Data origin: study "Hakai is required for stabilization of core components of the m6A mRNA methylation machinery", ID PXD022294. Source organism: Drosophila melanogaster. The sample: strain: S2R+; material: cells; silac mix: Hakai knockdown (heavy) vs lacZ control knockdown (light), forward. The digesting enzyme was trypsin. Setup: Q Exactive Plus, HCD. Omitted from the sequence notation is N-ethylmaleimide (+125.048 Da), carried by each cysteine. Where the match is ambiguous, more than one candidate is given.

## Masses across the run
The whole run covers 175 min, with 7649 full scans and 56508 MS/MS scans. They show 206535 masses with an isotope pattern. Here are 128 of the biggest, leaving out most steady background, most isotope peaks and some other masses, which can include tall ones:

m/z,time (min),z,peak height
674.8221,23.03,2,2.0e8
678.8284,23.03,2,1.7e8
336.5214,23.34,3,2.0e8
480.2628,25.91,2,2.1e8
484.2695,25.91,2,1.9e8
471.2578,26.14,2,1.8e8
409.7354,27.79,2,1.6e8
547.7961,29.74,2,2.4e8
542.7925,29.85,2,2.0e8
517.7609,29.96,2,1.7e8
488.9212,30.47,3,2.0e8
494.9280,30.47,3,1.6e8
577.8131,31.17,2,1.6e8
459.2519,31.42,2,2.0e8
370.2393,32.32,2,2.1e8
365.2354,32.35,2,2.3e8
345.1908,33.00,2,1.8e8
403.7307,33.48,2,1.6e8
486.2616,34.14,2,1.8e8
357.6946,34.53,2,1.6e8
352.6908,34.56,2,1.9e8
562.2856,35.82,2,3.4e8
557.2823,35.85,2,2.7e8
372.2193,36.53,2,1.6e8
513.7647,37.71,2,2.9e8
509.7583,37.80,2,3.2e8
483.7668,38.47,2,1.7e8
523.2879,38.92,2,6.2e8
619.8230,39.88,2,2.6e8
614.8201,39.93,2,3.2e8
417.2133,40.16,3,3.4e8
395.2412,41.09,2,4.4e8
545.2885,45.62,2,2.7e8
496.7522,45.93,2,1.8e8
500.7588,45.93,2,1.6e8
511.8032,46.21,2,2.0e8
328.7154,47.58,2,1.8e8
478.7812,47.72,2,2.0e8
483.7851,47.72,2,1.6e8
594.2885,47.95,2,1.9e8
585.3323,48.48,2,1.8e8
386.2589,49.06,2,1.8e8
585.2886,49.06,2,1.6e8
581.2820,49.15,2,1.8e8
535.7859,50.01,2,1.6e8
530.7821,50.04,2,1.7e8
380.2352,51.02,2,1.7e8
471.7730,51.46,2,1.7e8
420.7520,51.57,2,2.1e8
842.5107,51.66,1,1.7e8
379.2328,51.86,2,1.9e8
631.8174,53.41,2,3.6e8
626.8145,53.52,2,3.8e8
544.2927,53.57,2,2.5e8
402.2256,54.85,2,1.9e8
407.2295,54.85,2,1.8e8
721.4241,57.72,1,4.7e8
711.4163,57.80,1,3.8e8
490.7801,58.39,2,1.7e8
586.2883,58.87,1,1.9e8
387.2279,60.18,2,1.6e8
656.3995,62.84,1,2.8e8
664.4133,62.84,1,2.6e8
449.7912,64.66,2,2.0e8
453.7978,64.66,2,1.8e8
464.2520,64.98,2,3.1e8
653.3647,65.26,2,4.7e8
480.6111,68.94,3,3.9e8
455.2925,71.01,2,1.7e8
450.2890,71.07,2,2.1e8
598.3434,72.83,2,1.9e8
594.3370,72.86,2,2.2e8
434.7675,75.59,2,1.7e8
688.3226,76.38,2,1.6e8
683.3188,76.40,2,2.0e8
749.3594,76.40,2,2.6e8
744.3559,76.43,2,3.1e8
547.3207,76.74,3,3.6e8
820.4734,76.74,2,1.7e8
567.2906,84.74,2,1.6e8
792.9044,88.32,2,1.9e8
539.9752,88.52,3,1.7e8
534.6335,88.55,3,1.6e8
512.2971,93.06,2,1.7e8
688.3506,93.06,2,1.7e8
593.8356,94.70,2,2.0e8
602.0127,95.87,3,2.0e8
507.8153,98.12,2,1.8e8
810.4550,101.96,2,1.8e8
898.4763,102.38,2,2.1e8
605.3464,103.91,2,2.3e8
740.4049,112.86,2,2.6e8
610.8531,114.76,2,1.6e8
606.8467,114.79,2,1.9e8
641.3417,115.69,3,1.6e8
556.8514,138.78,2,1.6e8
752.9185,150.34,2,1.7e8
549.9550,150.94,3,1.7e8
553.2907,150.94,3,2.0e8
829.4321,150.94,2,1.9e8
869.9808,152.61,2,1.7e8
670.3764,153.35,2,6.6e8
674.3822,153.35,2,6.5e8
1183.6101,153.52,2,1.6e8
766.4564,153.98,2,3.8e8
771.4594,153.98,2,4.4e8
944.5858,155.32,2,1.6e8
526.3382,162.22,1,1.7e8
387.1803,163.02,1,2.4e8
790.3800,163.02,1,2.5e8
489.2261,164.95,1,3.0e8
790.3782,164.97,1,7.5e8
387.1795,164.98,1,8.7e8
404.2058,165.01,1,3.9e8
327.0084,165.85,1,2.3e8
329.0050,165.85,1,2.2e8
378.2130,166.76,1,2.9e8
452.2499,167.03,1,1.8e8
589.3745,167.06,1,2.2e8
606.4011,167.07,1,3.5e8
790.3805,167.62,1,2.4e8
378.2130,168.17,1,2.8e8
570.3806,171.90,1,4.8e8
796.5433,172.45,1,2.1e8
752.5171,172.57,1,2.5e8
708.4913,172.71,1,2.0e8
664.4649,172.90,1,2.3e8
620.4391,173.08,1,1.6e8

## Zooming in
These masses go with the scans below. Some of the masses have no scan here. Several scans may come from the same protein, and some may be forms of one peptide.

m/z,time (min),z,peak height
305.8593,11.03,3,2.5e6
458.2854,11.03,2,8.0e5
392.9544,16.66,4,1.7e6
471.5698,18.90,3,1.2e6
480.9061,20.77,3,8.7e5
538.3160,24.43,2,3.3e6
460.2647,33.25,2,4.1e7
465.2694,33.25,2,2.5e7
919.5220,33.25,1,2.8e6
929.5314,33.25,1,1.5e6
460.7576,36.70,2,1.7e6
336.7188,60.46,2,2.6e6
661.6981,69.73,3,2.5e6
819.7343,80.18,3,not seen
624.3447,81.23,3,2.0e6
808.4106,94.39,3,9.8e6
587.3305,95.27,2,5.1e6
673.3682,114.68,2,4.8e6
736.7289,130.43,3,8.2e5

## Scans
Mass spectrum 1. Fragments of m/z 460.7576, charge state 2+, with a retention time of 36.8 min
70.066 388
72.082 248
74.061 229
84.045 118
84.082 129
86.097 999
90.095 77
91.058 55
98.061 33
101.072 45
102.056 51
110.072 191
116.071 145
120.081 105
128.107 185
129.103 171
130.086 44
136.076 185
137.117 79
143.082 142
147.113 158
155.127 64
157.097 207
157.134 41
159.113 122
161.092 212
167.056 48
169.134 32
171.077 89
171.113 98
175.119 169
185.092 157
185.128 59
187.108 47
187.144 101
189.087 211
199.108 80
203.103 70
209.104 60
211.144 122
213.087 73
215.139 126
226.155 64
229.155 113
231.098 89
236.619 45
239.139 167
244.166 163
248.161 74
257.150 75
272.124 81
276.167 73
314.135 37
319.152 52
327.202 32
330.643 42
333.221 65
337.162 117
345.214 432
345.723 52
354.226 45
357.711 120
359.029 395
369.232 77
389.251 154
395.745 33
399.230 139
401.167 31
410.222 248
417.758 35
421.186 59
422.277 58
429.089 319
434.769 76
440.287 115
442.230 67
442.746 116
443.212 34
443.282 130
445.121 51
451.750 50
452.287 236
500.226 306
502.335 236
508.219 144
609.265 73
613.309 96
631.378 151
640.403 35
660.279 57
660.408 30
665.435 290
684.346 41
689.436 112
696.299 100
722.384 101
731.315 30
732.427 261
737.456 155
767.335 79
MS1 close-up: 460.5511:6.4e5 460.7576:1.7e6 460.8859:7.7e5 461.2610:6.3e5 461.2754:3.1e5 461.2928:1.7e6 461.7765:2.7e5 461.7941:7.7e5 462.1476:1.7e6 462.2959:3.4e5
Ranking:
1) STTQ[+0.9840]ILTR (firm)
Peak assignments: 74.06 = T immonium, 86.10 = L/I immonium, 161.09 = a2, 171.08 = b2-H2O, 175.12 = y1, 189.09 = b2, 272.12 = b3-H2O, 276.17 = y2, 357.71 = y6-H2O^2+, 389.25 = y3, 401.17 = b4-H2O, 451.75 = precursor-H2O^2+, 502.34 = y4, 631.38 = y5, 732.43 = y6

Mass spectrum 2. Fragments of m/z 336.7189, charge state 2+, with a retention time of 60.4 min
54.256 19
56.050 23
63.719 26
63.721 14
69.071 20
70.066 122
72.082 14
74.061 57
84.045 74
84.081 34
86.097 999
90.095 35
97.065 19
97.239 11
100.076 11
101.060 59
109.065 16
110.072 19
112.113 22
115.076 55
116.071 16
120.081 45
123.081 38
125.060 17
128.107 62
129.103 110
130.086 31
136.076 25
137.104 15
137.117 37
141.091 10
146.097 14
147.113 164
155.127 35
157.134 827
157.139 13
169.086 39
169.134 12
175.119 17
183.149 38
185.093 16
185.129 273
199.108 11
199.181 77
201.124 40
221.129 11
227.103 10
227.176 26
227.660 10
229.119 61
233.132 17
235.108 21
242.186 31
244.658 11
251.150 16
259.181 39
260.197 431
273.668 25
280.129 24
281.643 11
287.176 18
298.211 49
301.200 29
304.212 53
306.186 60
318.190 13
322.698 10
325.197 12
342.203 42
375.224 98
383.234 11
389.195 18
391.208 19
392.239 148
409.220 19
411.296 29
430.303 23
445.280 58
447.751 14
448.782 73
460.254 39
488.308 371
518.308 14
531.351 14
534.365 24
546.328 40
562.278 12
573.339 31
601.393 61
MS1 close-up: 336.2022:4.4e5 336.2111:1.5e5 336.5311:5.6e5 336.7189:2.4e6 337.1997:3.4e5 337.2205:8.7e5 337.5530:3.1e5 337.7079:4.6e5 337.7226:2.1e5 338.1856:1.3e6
Ranking: no peptide assigned

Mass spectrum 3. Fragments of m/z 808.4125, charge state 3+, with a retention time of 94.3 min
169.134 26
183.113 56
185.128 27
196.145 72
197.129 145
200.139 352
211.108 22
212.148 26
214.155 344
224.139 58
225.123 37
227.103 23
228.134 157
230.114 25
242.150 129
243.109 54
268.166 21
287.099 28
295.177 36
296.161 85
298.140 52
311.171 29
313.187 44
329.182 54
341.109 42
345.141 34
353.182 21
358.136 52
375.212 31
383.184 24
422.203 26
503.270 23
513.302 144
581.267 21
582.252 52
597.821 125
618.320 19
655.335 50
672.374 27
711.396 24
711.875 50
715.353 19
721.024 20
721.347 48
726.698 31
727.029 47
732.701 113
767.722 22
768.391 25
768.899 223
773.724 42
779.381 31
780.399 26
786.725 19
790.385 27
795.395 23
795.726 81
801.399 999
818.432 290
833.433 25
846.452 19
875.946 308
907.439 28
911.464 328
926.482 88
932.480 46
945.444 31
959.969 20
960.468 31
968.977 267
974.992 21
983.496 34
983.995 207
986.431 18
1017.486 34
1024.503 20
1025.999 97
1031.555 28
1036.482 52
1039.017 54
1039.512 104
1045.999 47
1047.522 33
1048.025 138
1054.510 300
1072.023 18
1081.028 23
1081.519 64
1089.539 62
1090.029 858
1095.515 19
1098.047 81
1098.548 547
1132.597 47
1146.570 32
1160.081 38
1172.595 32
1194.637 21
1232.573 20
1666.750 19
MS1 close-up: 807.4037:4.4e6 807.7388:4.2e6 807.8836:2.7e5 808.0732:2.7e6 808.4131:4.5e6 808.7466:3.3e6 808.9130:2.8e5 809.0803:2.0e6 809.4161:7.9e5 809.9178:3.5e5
Ranking:
1) NLTQDVSEDK[+8.0142]LK[+8.0142]EQFEQYGK[+8.0142] (firm)
Peak assignments: 200.14 = a2, 211.11 = b2-NH3, 212.15 = y2, 228.13 = b2, 311.17 = b3-H2O, 329.18 = b3, 345.14 = int(TQD), 375.21 = y3, 503.27 = y4, 711.40 = y11^2+, 732.70 = y18^3+, 779.38 = y6, 833.43 = y13^2+, 907.44 = y7, 926.48 = y15^2+, 974.99 = y16-H2O^2+, 984.00 = y16^2+, 1036.48 = y8, 1039.02 = y17-H2O^2+, 1039.51 = y17-NH3^2+, 1048.03 = y17^2+, 1089.54 = y18-H2O^2+, 1090.03 = y18-NH3^2+, 1098.55 = y18^2+, 1146.57 = y19-NH3^2+, 1172.60 = y9

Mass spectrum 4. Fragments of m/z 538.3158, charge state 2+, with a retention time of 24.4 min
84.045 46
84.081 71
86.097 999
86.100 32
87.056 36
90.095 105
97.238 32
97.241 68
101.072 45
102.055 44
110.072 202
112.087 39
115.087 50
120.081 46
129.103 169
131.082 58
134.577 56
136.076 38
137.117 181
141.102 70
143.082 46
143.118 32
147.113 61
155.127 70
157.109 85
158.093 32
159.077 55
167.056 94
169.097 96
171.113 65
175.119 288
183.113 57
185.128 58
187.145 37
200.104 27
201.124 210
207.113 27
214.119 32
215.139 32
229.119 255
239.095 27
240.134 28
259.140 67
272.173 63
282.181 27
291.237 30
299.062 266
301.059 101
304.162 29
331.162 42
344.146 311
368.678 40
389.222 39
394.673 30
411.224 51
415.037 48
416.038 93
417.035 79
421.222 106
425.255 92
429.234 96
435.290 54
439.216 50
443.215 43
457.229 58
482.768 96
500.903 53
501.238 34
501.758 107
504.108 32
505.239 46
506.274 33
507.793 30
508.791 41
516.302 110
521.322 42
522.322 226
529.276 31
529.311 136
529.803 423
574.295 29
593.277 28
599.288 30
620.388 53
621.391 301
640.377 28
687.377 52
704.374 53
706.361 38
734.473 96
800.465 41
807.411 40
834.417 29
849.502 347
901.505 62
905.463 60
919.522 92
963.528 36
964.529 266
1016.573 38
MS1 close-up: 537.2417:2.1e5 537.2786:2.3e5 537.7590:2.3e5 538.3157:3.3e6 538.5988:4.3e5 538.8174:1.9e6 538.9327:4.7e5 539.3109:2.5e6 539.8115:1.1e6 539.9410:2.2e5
Ranking:
1) RSTTQILTR (firm)
Peak assignments: 84.05 = Q-NH3 immonium, 86.10 = L/I immonium, 101.07 = Q immonium, 112.09 = R-NH3 immonium, 157.11 = y1-H2O, 158.09 = y1-NH3, 175.12 = y1, 259.14 = y2-NH3, 331.16 = int(TTQ), 529.31 = precursor-H2O^2+, 529.80 = precursor-NH3^2+, 574.30 = b5, 687.38 = b6, 800.47 = b7, 901.51 = b8, 919.52 = y8

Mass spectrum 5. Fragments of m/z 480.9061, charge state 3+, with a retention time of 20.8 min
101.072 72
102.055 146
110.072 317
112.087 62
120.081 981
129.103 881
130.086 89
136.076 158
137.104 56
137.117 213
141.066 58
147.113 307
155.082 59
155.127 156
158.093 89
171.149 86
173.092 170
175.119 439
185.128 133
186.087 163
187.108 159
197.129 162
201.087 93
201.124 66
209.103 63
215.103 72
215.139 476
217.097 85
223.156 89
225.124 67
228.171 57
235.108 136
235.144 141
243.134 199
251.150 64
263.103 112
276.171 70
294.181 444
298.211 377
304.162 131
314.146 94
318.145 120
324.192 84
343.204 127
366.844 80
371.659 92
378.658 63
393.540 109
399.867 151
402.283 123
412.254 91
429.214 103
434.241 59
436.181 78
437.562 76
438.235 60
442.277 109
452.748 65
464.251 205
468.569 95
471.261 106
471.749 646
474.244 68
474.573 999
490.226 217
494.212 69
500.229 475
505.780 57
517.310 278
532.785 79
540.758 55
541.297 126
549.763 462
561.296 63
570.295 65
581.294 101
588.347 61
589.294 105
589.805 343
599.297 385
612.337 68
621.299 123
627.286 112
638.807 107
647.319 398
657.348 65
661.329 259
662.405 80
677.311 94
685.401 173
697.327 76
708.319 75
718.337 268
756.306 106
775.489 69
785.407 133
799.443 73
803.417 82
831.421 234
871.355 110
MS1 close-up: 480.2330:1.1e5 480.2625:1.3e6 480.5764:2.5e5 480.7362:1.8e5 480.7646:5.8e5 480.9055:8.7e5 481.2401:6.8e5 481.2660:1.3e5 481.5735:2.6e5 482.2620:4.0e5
Ranking:
1) FDGGHQNPADVKR (firm)
Peak assignments: 101.07 = Q immonium, 110.07 = H immonium, 112.09 = R-NH3 immonium, 120.08 = F immonium, 158.09 = y1-NH3, 175.12 = y1, 235.11 = a2, 263.10 = b2, 343.20 = y6^2+, 378.66 = b7^2+, 393.54 = y11^3+, 402.28 = y3, 464.25 = y8^2+, 517.31 = y4, 532.79 = y9^2+, 561.30 = y10^2+, 581.29 = y11-NH3^2+, 588.35 = y5, 589.81 = y11^2+, 638.81 = y12-NH3^2+, 647.32 = y12^2+, 685.40 = y6, 756.31 = b7, 799.44 = y7

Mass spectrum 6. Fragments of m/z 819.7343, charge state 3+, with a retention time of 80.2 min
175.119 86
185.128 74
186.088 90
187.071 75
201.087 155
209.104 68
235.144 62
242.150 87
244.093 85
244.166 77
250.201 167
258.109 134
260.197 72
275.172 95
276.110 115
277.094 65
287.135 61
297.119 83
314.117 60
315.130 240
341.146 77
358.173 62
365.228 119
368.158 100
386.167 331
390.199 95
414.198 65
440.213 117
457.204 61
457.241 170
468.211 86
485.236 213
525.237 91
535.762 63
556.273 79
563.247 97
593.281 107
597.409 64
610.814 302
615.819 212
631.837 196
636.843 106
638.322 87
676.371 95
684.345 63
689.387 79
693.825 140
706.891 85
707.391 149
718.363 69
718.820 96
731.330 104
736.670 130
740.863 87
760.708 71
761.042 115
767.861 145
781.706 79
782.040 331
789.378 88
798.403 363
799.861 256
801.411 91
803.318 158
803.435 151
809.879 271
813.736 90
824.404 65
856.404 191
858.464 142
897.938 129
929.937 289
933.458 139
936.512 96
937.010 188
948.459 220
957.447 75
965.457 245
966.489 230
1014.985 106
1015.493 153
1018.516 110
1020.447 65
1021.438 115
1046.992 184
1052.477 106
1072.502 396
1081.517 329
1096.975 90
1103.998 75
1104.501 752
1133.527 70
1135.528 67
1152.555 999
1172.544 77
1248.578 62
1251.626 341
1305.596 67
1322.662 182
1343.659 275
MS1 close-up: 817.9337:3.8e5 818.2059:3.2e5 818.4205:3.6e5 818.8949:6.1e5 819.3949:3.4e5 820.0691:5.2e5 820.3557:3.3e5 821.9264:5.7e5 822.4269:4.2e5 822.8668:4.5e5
Ranking:
1) IK[+8.0142]DYAFIHFEDR[+10.0083]DSAVEAM[+15.9949]R[+10.0083] (firm)
Peak assignments: 185.13 = y1, 250.20 = b2, 258.11 = y4-NH3^2+, 365.23 = b3, 440.21 = int(R[+10.0083]DSA), 535.76 = y9^2+, 593.28 = y10^2+, 684.35 = y6-H2O, 731.33 = y12^2+, 736.67 = y18^3+, 767.86 = y13-CH4SO^2+, 782.04 = y19^3+, 789.38 = y7, 798.40 = precursor-CH4SO^3+, 799.86 = y13^2+, 813.74 = precursor-H2O^3+, 824.40 = y14-CH4SO^2+, 856.40 = y14^2+, 897.94 = y15-CH4SO^2+, 929.94 = y15^2+, 933.46 = y16-CH4SO^2+, 965.46 = y16^2+, 1014.99 = y17-CH4SO^2+, 1015.49 = y17-CH4SO^2+ M+1, 1046.99 = y17^2+, 1072.50 = y18-CH4SO^2+, 1104.50 = y18^2+

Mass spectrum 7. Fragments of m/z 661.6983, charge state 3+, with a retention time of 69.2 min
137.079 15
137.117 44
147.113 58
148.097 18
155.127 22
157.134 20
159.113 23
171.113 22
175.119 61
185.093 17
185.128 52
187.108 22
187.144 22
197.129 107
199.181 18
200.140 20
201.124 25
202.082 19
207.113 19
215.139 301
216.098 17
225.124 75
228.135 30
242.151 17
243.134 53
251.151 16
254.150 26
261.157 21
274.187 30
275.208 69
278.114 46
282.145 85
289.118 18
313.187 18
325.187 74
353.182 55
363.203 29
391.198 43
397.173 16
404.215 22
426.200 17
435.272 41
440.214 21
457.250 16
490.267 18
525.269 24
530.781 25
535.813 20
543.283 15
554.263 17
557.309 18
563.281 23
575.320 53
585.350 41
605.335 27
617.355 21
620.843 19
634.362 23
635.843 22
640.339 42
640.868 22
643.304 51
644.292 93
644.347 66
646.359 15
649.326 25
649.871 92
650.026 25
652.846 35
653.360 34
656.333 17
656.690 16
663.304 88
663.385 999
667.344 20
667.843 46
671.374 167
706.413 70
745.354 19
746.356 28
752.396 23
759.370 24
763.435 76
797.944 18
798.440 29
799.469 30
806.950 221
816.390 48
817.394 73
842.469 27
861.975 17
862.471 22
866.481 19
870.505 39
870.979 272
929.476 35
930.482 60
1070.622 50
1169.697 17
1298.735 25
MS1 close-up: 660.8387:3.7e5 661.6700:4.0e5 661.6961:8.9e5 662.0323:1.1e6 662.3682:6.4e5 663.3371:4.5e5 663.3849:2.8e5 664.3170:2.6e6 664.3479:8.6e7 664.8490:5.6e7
Ranking:
1) EIGASNIEVSLAKPPSDKK (firm)
Peak assignments: 147.11 = y1, 187.11 = y3-NH3^2+, 215.14 = a2, 216.10 = int(GAS), 225.12 = b2-H2O, 242.15 = int(IGA), 243.13 = b2, 275.21 = y2, 282.15 = b3-H2O, 353.18 = b4-H2O, 397.17 = int(PPSD), 440.21 = b5-H2O, 525.27 = int(PPSDK), 535.81 = y10^2+, 554.26 = b6-H2O, 585.35 = y11^2+, 640.87 = y12-H2O^2+, 649.87 = y12^2+, 653.36 = y6-H2O, 667.34 = b7-H2O, 671.37 = y6, 706.41 = y13^2+, 763.44 = y14^2+, 797.94 = y15-H2O^2+, 798.44 = y15-NH3^2+, 799.47 = y7, 806.95 = y15^2+, 842.47 = y16^2+, 861.98 = y17-H2O^2+, 862.47 = y17-NH3^2+, 870.51 = y8, 870.98 = y17^2+, 1070.62 = y10, 1169.70 = y11, 1298.74 = y12

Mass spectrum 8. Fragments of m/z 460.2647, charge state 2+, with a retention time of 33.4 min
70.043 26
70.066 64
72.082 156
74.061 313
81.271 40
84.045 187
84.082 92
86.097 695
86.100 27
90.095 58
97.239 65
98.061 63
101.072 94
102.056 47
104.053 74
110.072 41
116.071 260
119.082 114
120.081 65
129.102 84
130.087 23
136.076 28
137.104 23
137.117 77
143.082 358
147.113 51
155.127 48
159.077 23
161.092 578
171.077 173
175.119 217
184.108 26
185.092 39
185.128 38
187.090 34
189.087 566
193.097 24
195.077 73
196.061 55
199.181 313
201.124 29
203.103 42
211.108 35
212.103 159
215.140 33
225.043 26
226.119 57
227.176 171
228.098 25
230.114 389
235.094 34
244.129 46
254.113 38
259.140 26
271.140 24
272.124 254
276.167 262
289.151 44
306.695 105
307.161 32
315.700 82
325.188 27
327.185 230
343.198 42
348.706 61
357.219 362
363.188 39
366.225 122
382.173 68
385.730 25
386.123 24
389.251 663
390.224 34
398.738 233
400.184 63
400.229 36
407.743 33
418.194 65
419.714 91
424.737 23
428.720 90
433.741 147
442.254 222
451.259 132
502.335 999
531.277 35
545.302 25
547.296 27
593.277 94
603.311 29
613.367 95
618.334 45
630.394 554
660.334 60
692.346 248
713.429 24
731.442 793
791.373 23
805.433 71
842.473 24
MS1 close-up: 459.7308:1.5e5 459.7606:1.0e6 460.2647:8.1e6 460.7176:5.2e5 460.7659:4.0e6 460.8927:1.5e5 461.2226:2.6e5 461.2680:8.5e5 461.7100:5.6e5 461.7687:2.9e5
Compared with scan 1, the neutral mass is about 0.99 Da lighter. Recurring here: that scan's b2, y1, y2, y3 and y4. Shifted by that mass: that scan's y5 to 630.39, y6 to 731.44.
Ranking:
1) STTQILTR (firm)
Peak assignments: 74.06 = T immonium, 84.05 = Q-NH3 immonium, 86.10 = L/I immonium, 101.07 = Q immonium, 161.09 = a2, 171.08 = b2-H2O, 175.12 = y1, 185.09 = int(TT-H2O), 189.09 = b2, 199.18 = int(IL-CO), 203.10 = int(TT), 212.10 = int(TQ-H2O), 215.14 = int(LT), 227.18 = int(IL), 230.11 = int(TQ), 259.14 = y2-NH3, 272.12 = b3-H2O, 276.17 = y2, 306.70 = y5-H2O^2+, 315.70 = y5^2+, 325.19 = int(TQI-H2O), 343.20 = int(TQI), 357.22 = y6-H2O^2+, 366.23 = y6^2+, 389.25 = y3, 400.18 = b4-H2O, 407.74 = y7-H2O^2+, 418.19 = b4, 451.26 = precursor-H2O^2+, 502.34 = y4, 531.28 = b5, 613.37 = y5-NH3, 630.39 = y5, 713.43 = y6-H2O, 731.44 = y6

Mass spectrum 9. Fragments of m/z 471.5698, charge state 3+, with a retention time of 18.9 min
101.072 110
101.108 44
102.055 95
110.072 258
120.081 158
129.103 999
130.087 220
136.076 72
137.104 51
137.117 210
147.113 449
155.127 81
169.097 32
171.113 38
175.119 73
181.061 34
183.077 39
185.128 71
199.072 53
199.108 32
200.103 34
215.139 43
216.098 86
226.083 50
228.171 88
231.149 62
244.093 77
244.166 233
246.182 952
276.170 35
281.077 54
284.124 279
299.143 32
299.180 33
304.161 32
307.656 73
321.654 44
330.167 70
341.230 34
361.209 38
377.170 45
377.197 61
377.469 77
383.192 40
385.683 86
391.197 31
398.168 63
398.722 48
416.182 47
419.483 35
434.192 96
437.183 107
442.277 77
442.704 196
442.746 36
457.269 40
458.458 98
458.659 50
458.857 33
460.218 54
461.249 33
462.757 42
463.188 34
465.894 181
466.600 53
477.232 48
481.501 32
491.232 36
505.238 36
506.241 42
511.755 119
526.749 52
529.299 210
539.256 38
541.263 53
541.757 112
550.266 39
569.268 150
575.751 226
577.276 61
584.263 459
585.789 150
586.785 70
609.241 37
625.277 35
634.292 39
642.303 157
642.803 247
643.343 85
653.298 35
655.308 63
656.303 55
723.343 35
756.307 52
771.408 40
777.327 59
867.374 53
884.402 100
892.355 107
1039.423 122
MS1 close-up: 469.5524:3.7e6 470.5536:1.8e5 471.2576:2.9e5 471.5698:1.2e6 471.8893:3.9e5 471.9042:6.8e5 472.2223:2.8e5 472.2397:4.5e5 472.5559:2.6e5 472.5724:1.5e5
Ranking:
1) KFDGGHQNPADVK (firm)
Peak assignments: 101.07 = Q immonium, 101.11 = a1, 110.07 = H immonium, 120.08 = F immonium, 129.10 = y1-H2O, 130.09 = y1-NH3, 147.11 = y1, 169.10 = int(PA), 216.10 = b4-NH3^2+, 228.17 = y2-H2O, 246.18 = y2, 276.17 = b2, 284.12 = int(PAD), 321.65 = b6^2+, 361.21 = y3, 377.17 = b7-NH3^2+, 377.20 = y7-H2O^2+, 383.19 = int(PADV), 385.68 = b7^2+, 391.20 = b3, 398.17 = int(NPAD), 434.19 = b8-NH3^2+, 442.70 = b8^2+, 465.89 = precursor-NH3^3+, 491.23 = b9^2+, 505.24 = b5, 511.76 = y10^2+, 526.75 = b10^2+, 529.30 = y5, 569.27 = y11^2+, 575.75 = b11-NH3^2+, 584.26 = b11^2+, 625.28 = b6-NH3, 634.29 = y12-NH3^2+, 642.30 = b6, 642.80 = y12^2+, 643.34 = y6, 771.41 = y7, 867.37 = b8-NH3, 884.40 = b8

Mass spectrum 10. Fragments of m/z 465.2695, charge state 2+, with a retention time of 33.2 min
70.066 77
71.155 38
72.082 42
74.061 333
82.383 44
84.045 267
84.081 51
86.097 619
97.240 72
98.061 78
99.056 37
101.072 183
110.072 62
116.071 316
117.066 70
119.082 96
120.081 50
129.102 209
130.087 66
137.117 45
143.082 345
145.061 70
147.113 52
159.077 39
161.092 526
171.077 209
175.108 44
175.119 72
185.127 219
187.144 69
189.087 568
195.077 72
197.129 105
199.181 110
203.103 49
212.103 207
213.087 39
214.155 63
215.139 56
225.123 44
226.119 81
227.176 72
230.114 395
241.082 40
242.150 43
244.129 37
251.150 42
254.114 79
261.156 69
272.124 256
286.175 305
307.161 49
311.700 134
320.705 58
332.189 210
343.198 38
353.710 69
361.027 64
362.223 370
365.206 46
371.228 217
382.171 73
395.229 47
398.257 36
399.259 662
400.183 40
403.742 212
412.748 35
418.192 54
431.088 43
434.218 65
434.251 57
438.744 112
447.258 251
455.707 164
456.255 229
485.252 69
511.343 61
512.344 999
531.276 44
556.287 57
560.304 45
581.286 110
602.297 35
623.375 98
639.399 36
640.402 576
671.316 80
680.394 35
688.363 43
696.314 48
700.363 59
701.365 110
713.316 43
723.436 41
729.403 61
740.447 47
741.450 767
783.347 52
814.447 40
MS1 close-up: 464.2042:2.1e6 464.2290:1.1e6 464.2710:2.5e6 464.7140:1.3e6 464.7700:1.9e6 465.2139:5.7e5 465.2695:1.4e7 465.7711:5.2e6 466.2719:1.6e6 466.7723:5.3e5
Relative to scan 8, the neutral mass is about 10.01 Da heavier. Shared peaks include scan 8's b2, b4 and b5. Moved by the same mass: scan 8's y1 to 185.13, y2 to 286.18, y3 to 399.26, y4 to 512.34, y5 to 640.40.
Ranking:
1) STTQILTR[+10.0083] (firm)
Peak assignments: 74.06 = T immonium, 84.05 = Q-NH3 immonium, 86.10 = L/I immonium, 101.07 = Q immonium, 161.09 = a2, 171.08 = b2-H2O, 175.11 = int(TT-CO), 185.13 = y1, 187.14 = int(LT-CO), 189.09 = b2, 197.13 = int(LT-H2O), 199.18 = int(IL-CO), 203.10 = int(TT), 212.10 = int(TQ-H2O), 214.16 = int(QI-CO), 215.14 = int(LT), 227.18 = int(IL), 230.11 = int(TQ), 242.15 = int(QI), 272.12 = b3-H2O, 286.18 = y2, 311.70 = y5-H2O^2+, 320.71 = y5^2+, 343.20 = int(TQI), 362.22 = y6-H2O^2+, 371.23 = y6^2+, 399.26 = y3, 400.18 = b4-H2O, 412.75 = y7-H2O^2+, 418.19 = b4, 512.34 = y4, 531.28 = b5, 623.38 = y5-NH3, 640.40 = y5, 723.44 = y6-H2O, 741.45 = y6

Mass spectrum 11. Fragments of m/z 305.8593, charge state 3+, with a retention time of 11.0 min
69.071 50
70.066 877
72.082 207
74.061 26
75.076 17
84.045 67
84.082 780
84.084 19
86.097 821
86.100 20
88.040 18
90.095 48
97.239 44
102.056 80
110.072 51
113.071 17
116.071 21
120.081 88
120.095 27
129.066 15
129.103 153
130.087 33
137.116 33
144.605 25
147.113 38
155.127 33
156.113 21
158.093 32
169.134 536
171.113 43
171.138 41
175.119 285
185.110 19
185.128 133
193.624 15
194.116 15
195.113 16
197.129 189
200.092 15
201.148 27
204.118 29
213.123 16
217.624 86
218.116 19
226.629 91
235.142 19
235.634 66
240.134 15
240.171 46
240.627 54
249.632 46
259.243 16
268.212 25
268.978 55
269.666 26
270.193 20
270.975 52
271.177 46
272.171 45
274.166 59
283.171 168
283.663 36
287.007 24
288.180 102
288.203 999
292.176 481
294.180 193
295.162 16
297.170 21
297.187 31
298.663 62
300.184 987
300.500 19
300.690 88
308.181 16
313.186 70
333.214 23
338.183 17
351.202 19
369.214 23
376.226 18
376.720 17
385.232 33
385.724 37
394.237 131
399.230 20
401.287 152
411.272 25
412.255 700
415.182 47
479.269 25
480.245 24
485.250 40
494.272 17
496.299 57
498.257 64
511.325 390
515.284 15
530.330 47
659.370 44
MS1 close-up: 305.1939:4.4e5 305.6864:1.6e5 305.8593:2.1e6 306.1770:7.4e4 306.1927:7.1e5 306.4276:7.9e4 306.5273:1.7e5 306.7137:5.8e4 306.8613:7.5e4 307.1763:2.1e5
Ranking:
1) KKEEILR (firm)
Peak assignments: 84.05 = E-H2O immonium, 84.08 = K-NH3 immonium, 86.10 = L/I immonium, 102.06 = E immonium, 120.10 = b2-H2O^2+, 129.10 = b2^2+, 144.61 = y2^2+, 158.09 = y1-NH3, 175.12 = y1, 185.11 = b3-NH3^2+, 193.62 = b3^2+, 201.15 = y3^2+, 240.17 = b2-NH3, 249.63 = b4-NH3^2+, 270.19 = y2-H2O, 271.18 = y2-NH3, 288.20 = y2, 300.18 = precursor-NH3^3+, 369.21 = b3-NH3, 385.23 = y6-H2O^2+, 385.72 = y6-NH3^2+, 394.24 = y6^2+, 401.29 = y3, 498.26 = b4-NH3, 515.28 = b4, 530.33 = y4, 659.37 = y5

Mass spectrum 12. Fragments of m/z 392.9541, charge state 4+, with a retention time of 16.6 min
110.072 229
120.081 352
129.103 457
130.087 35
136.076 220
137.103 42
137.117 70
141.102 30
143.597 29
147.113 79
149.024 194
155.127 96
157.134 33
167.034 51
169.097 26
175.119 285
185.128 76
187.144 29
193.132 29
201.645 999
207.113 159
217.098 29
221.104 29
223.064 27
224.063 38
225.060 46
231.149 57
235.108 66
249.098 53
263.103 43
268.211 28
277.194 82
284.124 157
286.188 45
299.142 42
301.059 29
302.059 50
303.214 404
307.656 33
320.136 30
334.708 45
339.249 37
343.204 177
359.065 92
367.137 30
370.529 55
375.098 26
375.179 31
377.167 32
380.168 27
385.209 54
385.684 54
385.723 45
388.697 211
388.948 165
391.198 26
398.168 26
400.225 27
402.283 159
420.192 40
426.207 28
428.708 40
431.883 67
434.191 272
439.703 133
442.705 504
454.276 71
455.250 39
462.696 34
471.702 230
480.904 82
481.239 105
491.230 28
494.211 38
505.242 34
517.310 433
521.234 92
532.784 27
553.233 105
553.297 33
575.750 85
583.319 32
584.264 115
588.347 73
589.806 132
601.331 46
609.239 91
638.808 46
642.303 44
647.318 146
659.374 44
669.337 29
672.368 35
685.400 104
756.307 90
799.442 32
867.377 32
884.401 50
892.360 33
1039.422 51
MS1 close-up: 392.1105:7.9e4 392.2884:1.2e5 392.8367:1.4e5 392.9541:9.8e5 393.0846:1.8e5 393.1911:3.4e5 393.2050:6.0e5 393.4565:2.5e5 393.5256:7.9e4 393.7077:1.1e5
Relative to scan 5, the neutral mass is about 128.09 Da heavier. The peaks in common include that scan's y4, y5, y6, y6^2+, y7, y9^2+, y11^2+ and y12^2+. Shifted by that mass, divided by the ion's charge: scan 5's b2 to 391.20 (b3 here), b7 to 884.40 (b8 here), b7^2+ to 442.71 (b8^2+ here).
Ranking:
1) KFDGGHQNPADVKR (firm)
Peak assignments: 110.07 = H immonium, 120.08 = F immonium, 141.10 = int(PA-CO), 143.60 = y2-NH3^2+, 169.10 = int(PA), 175.12 = y1, 193.13 = y3-NH3^2+, 201.65 = y3^2+, 235.11 = int(FD-CO), 263.10 = int(FD), 284.12 = int(PAD), 286.19 = y2-NH3, 303.21 = y2, 343.20 = y6^2+, 367.14 = int(DGGH), 377.17 = b7-NH3^2+, 380.17 = int(HQN), 385.68 = b7^2+, 388.70 = precursor-NH3^4+, 388.95 = precursor-NH3^4+ M+1, 391.20 = b3, 398.17 = int(NPAD), 400.23 = y7^2+, 402.28 = y3, 431.88 = y12^3+, 434.19 = b8-NH3^2+, 442.71 = b8^2+, 455.25 = y8-H2O^2+, 480.90 = y13^3+, 481.24 = y13^3+ M+1, 491.23 = b9^2+, 505.24 = b5, 517.31 = y4, 532.78 = y9^2+, 575.75 = b11-NH3^2+, 584.26 = b11^2+, 588.35 = y5, 589.81 = y11^2+, 638.81 = y12-NH3^2+, 642.30 = b6, 647.32 = y12^2+, 685.40 = y6, 799.44 = y7, 867.38 = b8-NH3, 884.40 = b8

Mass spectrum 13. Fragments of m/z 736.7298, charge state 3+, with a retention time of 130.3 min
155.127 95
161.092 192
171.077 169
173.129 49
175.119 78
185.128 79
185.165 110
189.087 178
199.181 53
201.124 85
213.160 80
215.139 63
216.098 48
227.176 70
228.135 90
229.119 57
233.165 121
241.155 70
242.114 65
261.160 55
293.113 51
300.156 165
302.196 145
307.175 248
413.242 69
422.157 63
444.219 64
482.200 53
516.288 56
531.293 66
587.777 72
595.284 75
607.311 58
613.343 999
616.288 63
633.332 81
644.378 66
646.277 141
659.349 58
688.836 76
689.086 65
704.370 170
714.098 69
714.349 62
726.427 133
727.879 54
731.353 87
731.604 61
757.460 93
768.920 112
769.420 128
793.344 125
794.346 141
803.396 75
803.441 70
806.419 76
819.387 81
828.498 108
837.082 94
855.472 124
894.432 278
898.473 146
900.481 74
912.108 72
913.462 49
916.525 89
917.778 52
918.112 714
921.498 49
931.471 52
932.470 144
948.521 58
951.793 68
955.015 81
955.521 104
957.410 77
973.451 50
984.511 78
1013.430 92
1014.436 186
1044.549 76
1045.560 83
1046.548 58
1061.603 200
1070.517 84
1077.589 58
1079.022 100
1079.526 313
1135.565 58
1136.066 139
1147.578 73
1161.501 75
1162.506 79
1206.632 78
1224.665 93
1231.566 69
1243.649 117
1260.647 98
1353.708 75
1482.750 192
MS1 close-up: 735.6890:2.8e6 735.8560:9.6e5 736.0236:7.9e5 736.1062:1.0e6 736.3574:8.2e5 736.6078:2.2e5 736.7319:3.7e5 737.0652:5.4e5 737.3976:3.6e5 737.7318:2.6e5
Ranking:
1) ADIILLDHGLYEELPQNVR (firm)
Peak assignments: 175.12 = y1, 300.16 = b3, 307.18 = y5^2+, 413.24 = b4, 422.16 = int(YEE), 516.29 = y4, 613.34 = y5, 659.35 = y11^2+, 726.43 = y6, 727.88 = y12^2+, 855.47 = y7, 898.47 = y15^2+, 948.52 = b9, 955.02 = y16^2+, 955.52 = y16^2+ M+1, 984.51 = y8, 1061.60 = b10, 1147.58 = y9, 1224.67 = b11, 1353.71 = b12, 1482.75 = b13

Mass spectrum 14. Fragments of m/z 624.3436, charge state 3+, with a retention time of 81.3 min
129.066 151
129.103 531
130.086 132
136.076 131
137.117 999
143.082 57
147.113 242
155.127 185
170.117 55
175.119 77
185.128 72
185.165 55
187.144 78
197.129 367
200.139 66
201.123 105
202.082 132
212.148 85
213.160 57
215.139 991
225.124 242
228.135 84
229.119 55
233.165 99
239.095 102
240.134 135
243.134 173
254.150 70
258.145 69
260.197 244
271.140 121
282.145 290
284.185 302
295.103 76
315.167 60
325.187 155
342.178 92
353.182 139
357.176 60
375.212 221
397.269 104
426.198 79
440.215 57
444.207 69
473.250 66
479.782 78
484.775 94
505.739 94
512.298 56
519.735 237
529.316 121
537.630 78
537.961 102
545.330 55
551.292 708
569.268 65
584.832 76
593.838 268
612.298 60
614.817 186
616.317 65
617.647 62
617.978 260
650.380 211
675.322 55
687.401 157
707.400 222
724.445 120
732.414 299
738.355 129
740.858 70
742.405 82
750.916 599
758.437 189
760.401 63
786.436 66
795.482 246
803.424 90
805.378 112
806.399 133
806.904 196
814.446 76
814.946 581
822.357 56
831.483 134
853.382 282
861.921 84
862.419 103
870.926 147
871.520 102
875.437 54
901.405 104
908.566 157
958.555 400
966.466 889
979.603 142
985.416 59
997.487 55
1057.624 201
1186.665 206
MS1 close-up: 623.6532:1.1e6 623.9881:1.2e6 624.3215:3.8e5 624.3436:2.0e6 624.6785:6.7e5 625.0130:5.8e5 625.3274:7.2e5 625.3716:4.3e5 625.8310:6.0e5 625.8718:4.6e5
Relative to scan 7, this peptide measures about 112.06 Da lighter. Recurring here: that scan's b2. Moved by the same mass, divided by the ion's charge: that scan's y7 to 687.40 (y6 here), y8 to 758.44 (y7 here), y10 to 958.56 (y9 here), y10^2+ to 479.78 (y9^2+ here), y11 to 1057.62 (y10 here).
Ranking:
1) EIGASNIEVSLAK[+8.0142]PPSDK[+8.0142] (firm)
Peak assignments: 137.12 = y1-H2O, 155.13 = y1, 215.14 = a2, 225.12 = b2-H2O, 243.13 = b2, 282.15 = b3-H2O, 315.17 = int(SNI), 353.18 = b4-H2O, 357.18 = int(NIE), 440.22 = b5-H2O, 444.21 = int(SNIE), 479.78 = y9^2+, 529.32 = y10^2+, 551.29 = y5, 584.83 = y11-H2O^2+, 593.84 = y11^2+, 650.38 = y12^2+, 687.40 = y6, 707.40 = y13^2+, 742.41 = y14-NH3^2+, 750.92 = y14^2+, 758.44 = y7, 786.44 = y15^2+, 814.95 = y16^2+, 871.52 = y8, 958.56 = y9, 1057.62 = y10, 1186.67 = y11

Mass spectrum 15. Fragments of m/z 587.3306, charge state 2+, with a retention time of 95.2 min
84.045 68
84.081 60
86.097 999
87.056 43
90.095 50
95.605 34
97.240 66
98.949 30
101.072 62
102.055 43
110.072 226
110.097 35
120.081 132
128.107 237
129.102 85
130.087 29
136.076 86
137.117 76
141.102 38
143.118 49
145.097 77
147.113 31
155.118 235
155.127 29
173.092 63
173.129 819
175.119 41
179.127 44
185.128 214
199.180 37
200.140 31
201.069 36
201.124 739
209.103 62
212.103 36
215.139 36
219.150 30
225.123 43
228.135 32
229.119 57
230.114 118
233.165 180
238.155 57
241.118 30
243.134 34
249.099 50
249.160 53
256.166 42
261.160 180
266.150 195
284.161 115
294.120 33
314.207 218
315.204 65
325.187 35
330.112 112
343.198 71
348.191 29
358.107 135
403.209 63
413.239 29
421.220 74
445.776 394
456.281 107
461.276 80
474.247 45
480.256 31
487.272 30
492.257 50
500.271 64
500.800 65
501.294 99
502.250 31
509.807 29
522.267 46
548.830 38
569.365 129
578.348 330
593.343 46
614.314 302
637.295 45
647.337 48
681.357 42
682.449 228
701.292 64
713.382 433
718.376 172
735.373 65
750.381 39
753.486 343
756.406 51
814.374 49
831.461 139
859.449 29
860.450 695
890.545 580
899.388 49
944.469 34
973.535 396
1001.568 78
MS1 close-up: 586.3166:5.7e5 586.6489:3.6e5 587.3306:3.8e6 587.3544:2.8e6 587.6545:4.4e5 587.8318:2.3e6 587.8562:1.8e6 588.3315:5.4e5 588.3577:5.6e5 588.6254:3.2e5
Ranking:
1) TAGLIAADYLR[+10.0083] (firm)
Peak assignments: 86.10 = L/I immonium, 136.08 = Y immonium, 145.10 = a2, 173.09 = b2, 185.13 = y1, 212.10 = b3-H2O, 230.11 = b3, 256.17 = int(IAA), 315.20 = a4, 325.19 = b4-H2O, 343.20 = b4, 456.28 = b5, 461.28 = y3, 647.34 = y5, 713.38 = b8, 718.38 = y6, 831.46 = y7, 1001.57 = y9

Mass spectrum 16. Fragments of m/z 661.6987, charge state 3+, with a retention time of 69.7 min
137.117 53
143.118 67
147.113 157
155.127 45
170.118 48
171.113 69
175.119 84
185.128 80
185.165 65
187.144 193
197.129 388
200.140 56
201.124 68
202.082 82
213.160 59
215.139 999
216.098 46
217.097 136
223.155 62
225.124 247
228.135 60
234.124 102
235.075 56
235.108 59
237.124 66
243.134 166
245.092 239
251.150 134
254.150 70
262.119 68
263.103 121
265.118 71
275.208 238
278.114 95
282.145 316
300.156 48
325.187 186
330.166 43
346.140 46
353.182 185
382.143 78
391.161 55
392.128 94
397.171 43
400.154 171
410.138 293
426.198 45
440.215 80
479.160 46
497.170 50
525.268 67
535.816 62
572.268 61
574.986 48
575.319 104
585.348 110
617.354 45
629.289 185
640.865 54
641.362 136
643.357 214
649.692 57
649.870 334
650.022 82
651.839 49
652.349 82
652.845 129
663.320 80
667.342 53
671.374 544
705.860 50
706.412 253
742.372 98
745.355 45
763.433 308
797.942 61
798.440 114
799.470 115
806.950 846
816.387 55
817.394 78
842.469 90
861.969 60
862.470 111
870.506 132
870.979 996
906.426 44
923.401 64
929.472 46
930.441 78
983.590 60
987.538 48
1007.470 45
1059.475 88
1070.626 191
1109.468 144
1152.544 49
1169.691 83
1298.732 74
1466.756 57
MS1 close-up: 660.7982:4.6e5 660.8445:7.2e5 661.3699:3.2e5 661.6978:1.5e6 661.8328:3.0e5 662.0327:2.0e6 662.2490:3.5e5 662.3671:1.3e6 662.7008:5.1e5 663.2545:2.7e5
The same precursor as scan 7 and at about the same time. The peaks in common include scan 7's y11^2+, y12, y12^2+, y13^2+, y14^2+, y15^2+, y16^2+ and y17^2+.
Ranking:
1) EIGASNIEVSLAKPPSDKK (firm)
Peak assignments: 143.12 = int(IG-CO), 147.11 = y1, 171.11 = int(IG), 185.13 = int(LA), 200.14 = int(AK), 201.12 = int(SL), 202.08 = int(SN), 215.14 = a2, 216.10 = int(GAS), 225.12 = b2-H2O, 228.14 = int(NI), 243.13 = b2, 275.21 = y2, 282.15 = b3-H2O, 300.16 = b3, 353.18 = b4-H2O, 397.17 = int(PPSD), 440.22 = b5-H2O, 525.27 = int(PPSDK), 535.82 = y10^2+, 572.27 = b6, 585.35 = y11^2+, 640.87 = y12-H2O^2+, 641.36 = y12-NH3^2+, 649.87 = y12^2+, 667.34 = b7-H2O, 671.37 = y6, 706.41 = y13^2+, 763.43 = y14^2+, 797.94 = y15-H2O^2+, 798.44 = y15-NH3^2+, 799.47 = y7, 806.95 = y15^2+, 842.47 = y16^2+, 861.97 = y17-H2O^2+, 862.47 = y17-NH3^2+, 870.51 = y8, 870.98 = y17^2+, 983.59 = y9, 1070.63 = y10, 1169.69 = y11, 1298.73 = y12

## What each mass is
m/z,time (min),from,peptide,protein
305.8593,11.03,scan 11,KKEEILR,Syp
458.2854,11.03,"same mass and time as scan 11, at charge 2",KKEEILR,Syp
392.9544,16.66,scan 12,KFDGGHQNPADVKR,Syp
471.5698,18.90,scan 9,KFDGGHQNPADVK,Syp
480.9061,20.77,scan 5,FDGGHQNPADVKR,Syp
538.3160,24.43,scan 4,RSTTQILTR,ApepP
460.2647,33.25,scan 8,STTQILTR,ApepP
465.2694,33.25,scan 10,STTQILTR[+10.0083],ApepP
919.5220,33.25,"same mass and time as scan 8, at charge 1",STTQILTR,ApepP
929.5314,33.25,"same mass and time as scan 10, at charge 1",STTQILTR[+10.0083],ApepP
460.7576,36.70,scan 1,STTQ[+0.9840]ILTR,ApepP
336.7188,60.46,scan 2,unknown,-
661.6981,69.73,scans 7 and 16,EIGASNIEVSLAKPPSDKK,Syp
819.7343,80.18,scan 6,IK[+8.0142]DYAFIHFEDR[+10.0083]DSAVEAM[+15.9949]R[+10.0083],Syp
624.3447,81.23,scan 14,EIGASNIEVSLAK[+8.0142]PPSDK[+8.0142],Syp
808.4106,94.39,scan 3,NLTQDVSEDK[+8.0142]LK[+8.0142]EQFEQYGK[+8.0142],Syp
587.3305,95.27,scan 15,TAGLIAADYLR[+10.0083],GH21972p (B0BNN6)
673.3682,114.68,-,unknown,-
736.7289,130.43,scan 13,ADIILLDHGLYEELPQNVR,GH21972p (B0BNN6)

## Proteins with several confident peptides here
- Scans 1, 4, 8 and 10: 2 peptides of Xaa-Pro aminopeptidase ApepP (ApepP, Q9VJG0). These scans cover residues 3-11 of its 613 residues.
- Scans 3, 5, 6, 7, 9, 11, 12, 14 and 16: 8 peptides of Syncrip, isoform K (Syp, A0A0B4KHH8). These scans cover residues 380-399, 406-425, 431-456 and 701-714 of its 753 residues.
- Scans 13 and 15: 2 peptides of GH21972p (B0BNN6). These scans cover residues 91-101 and 367-385 of its 573 residues.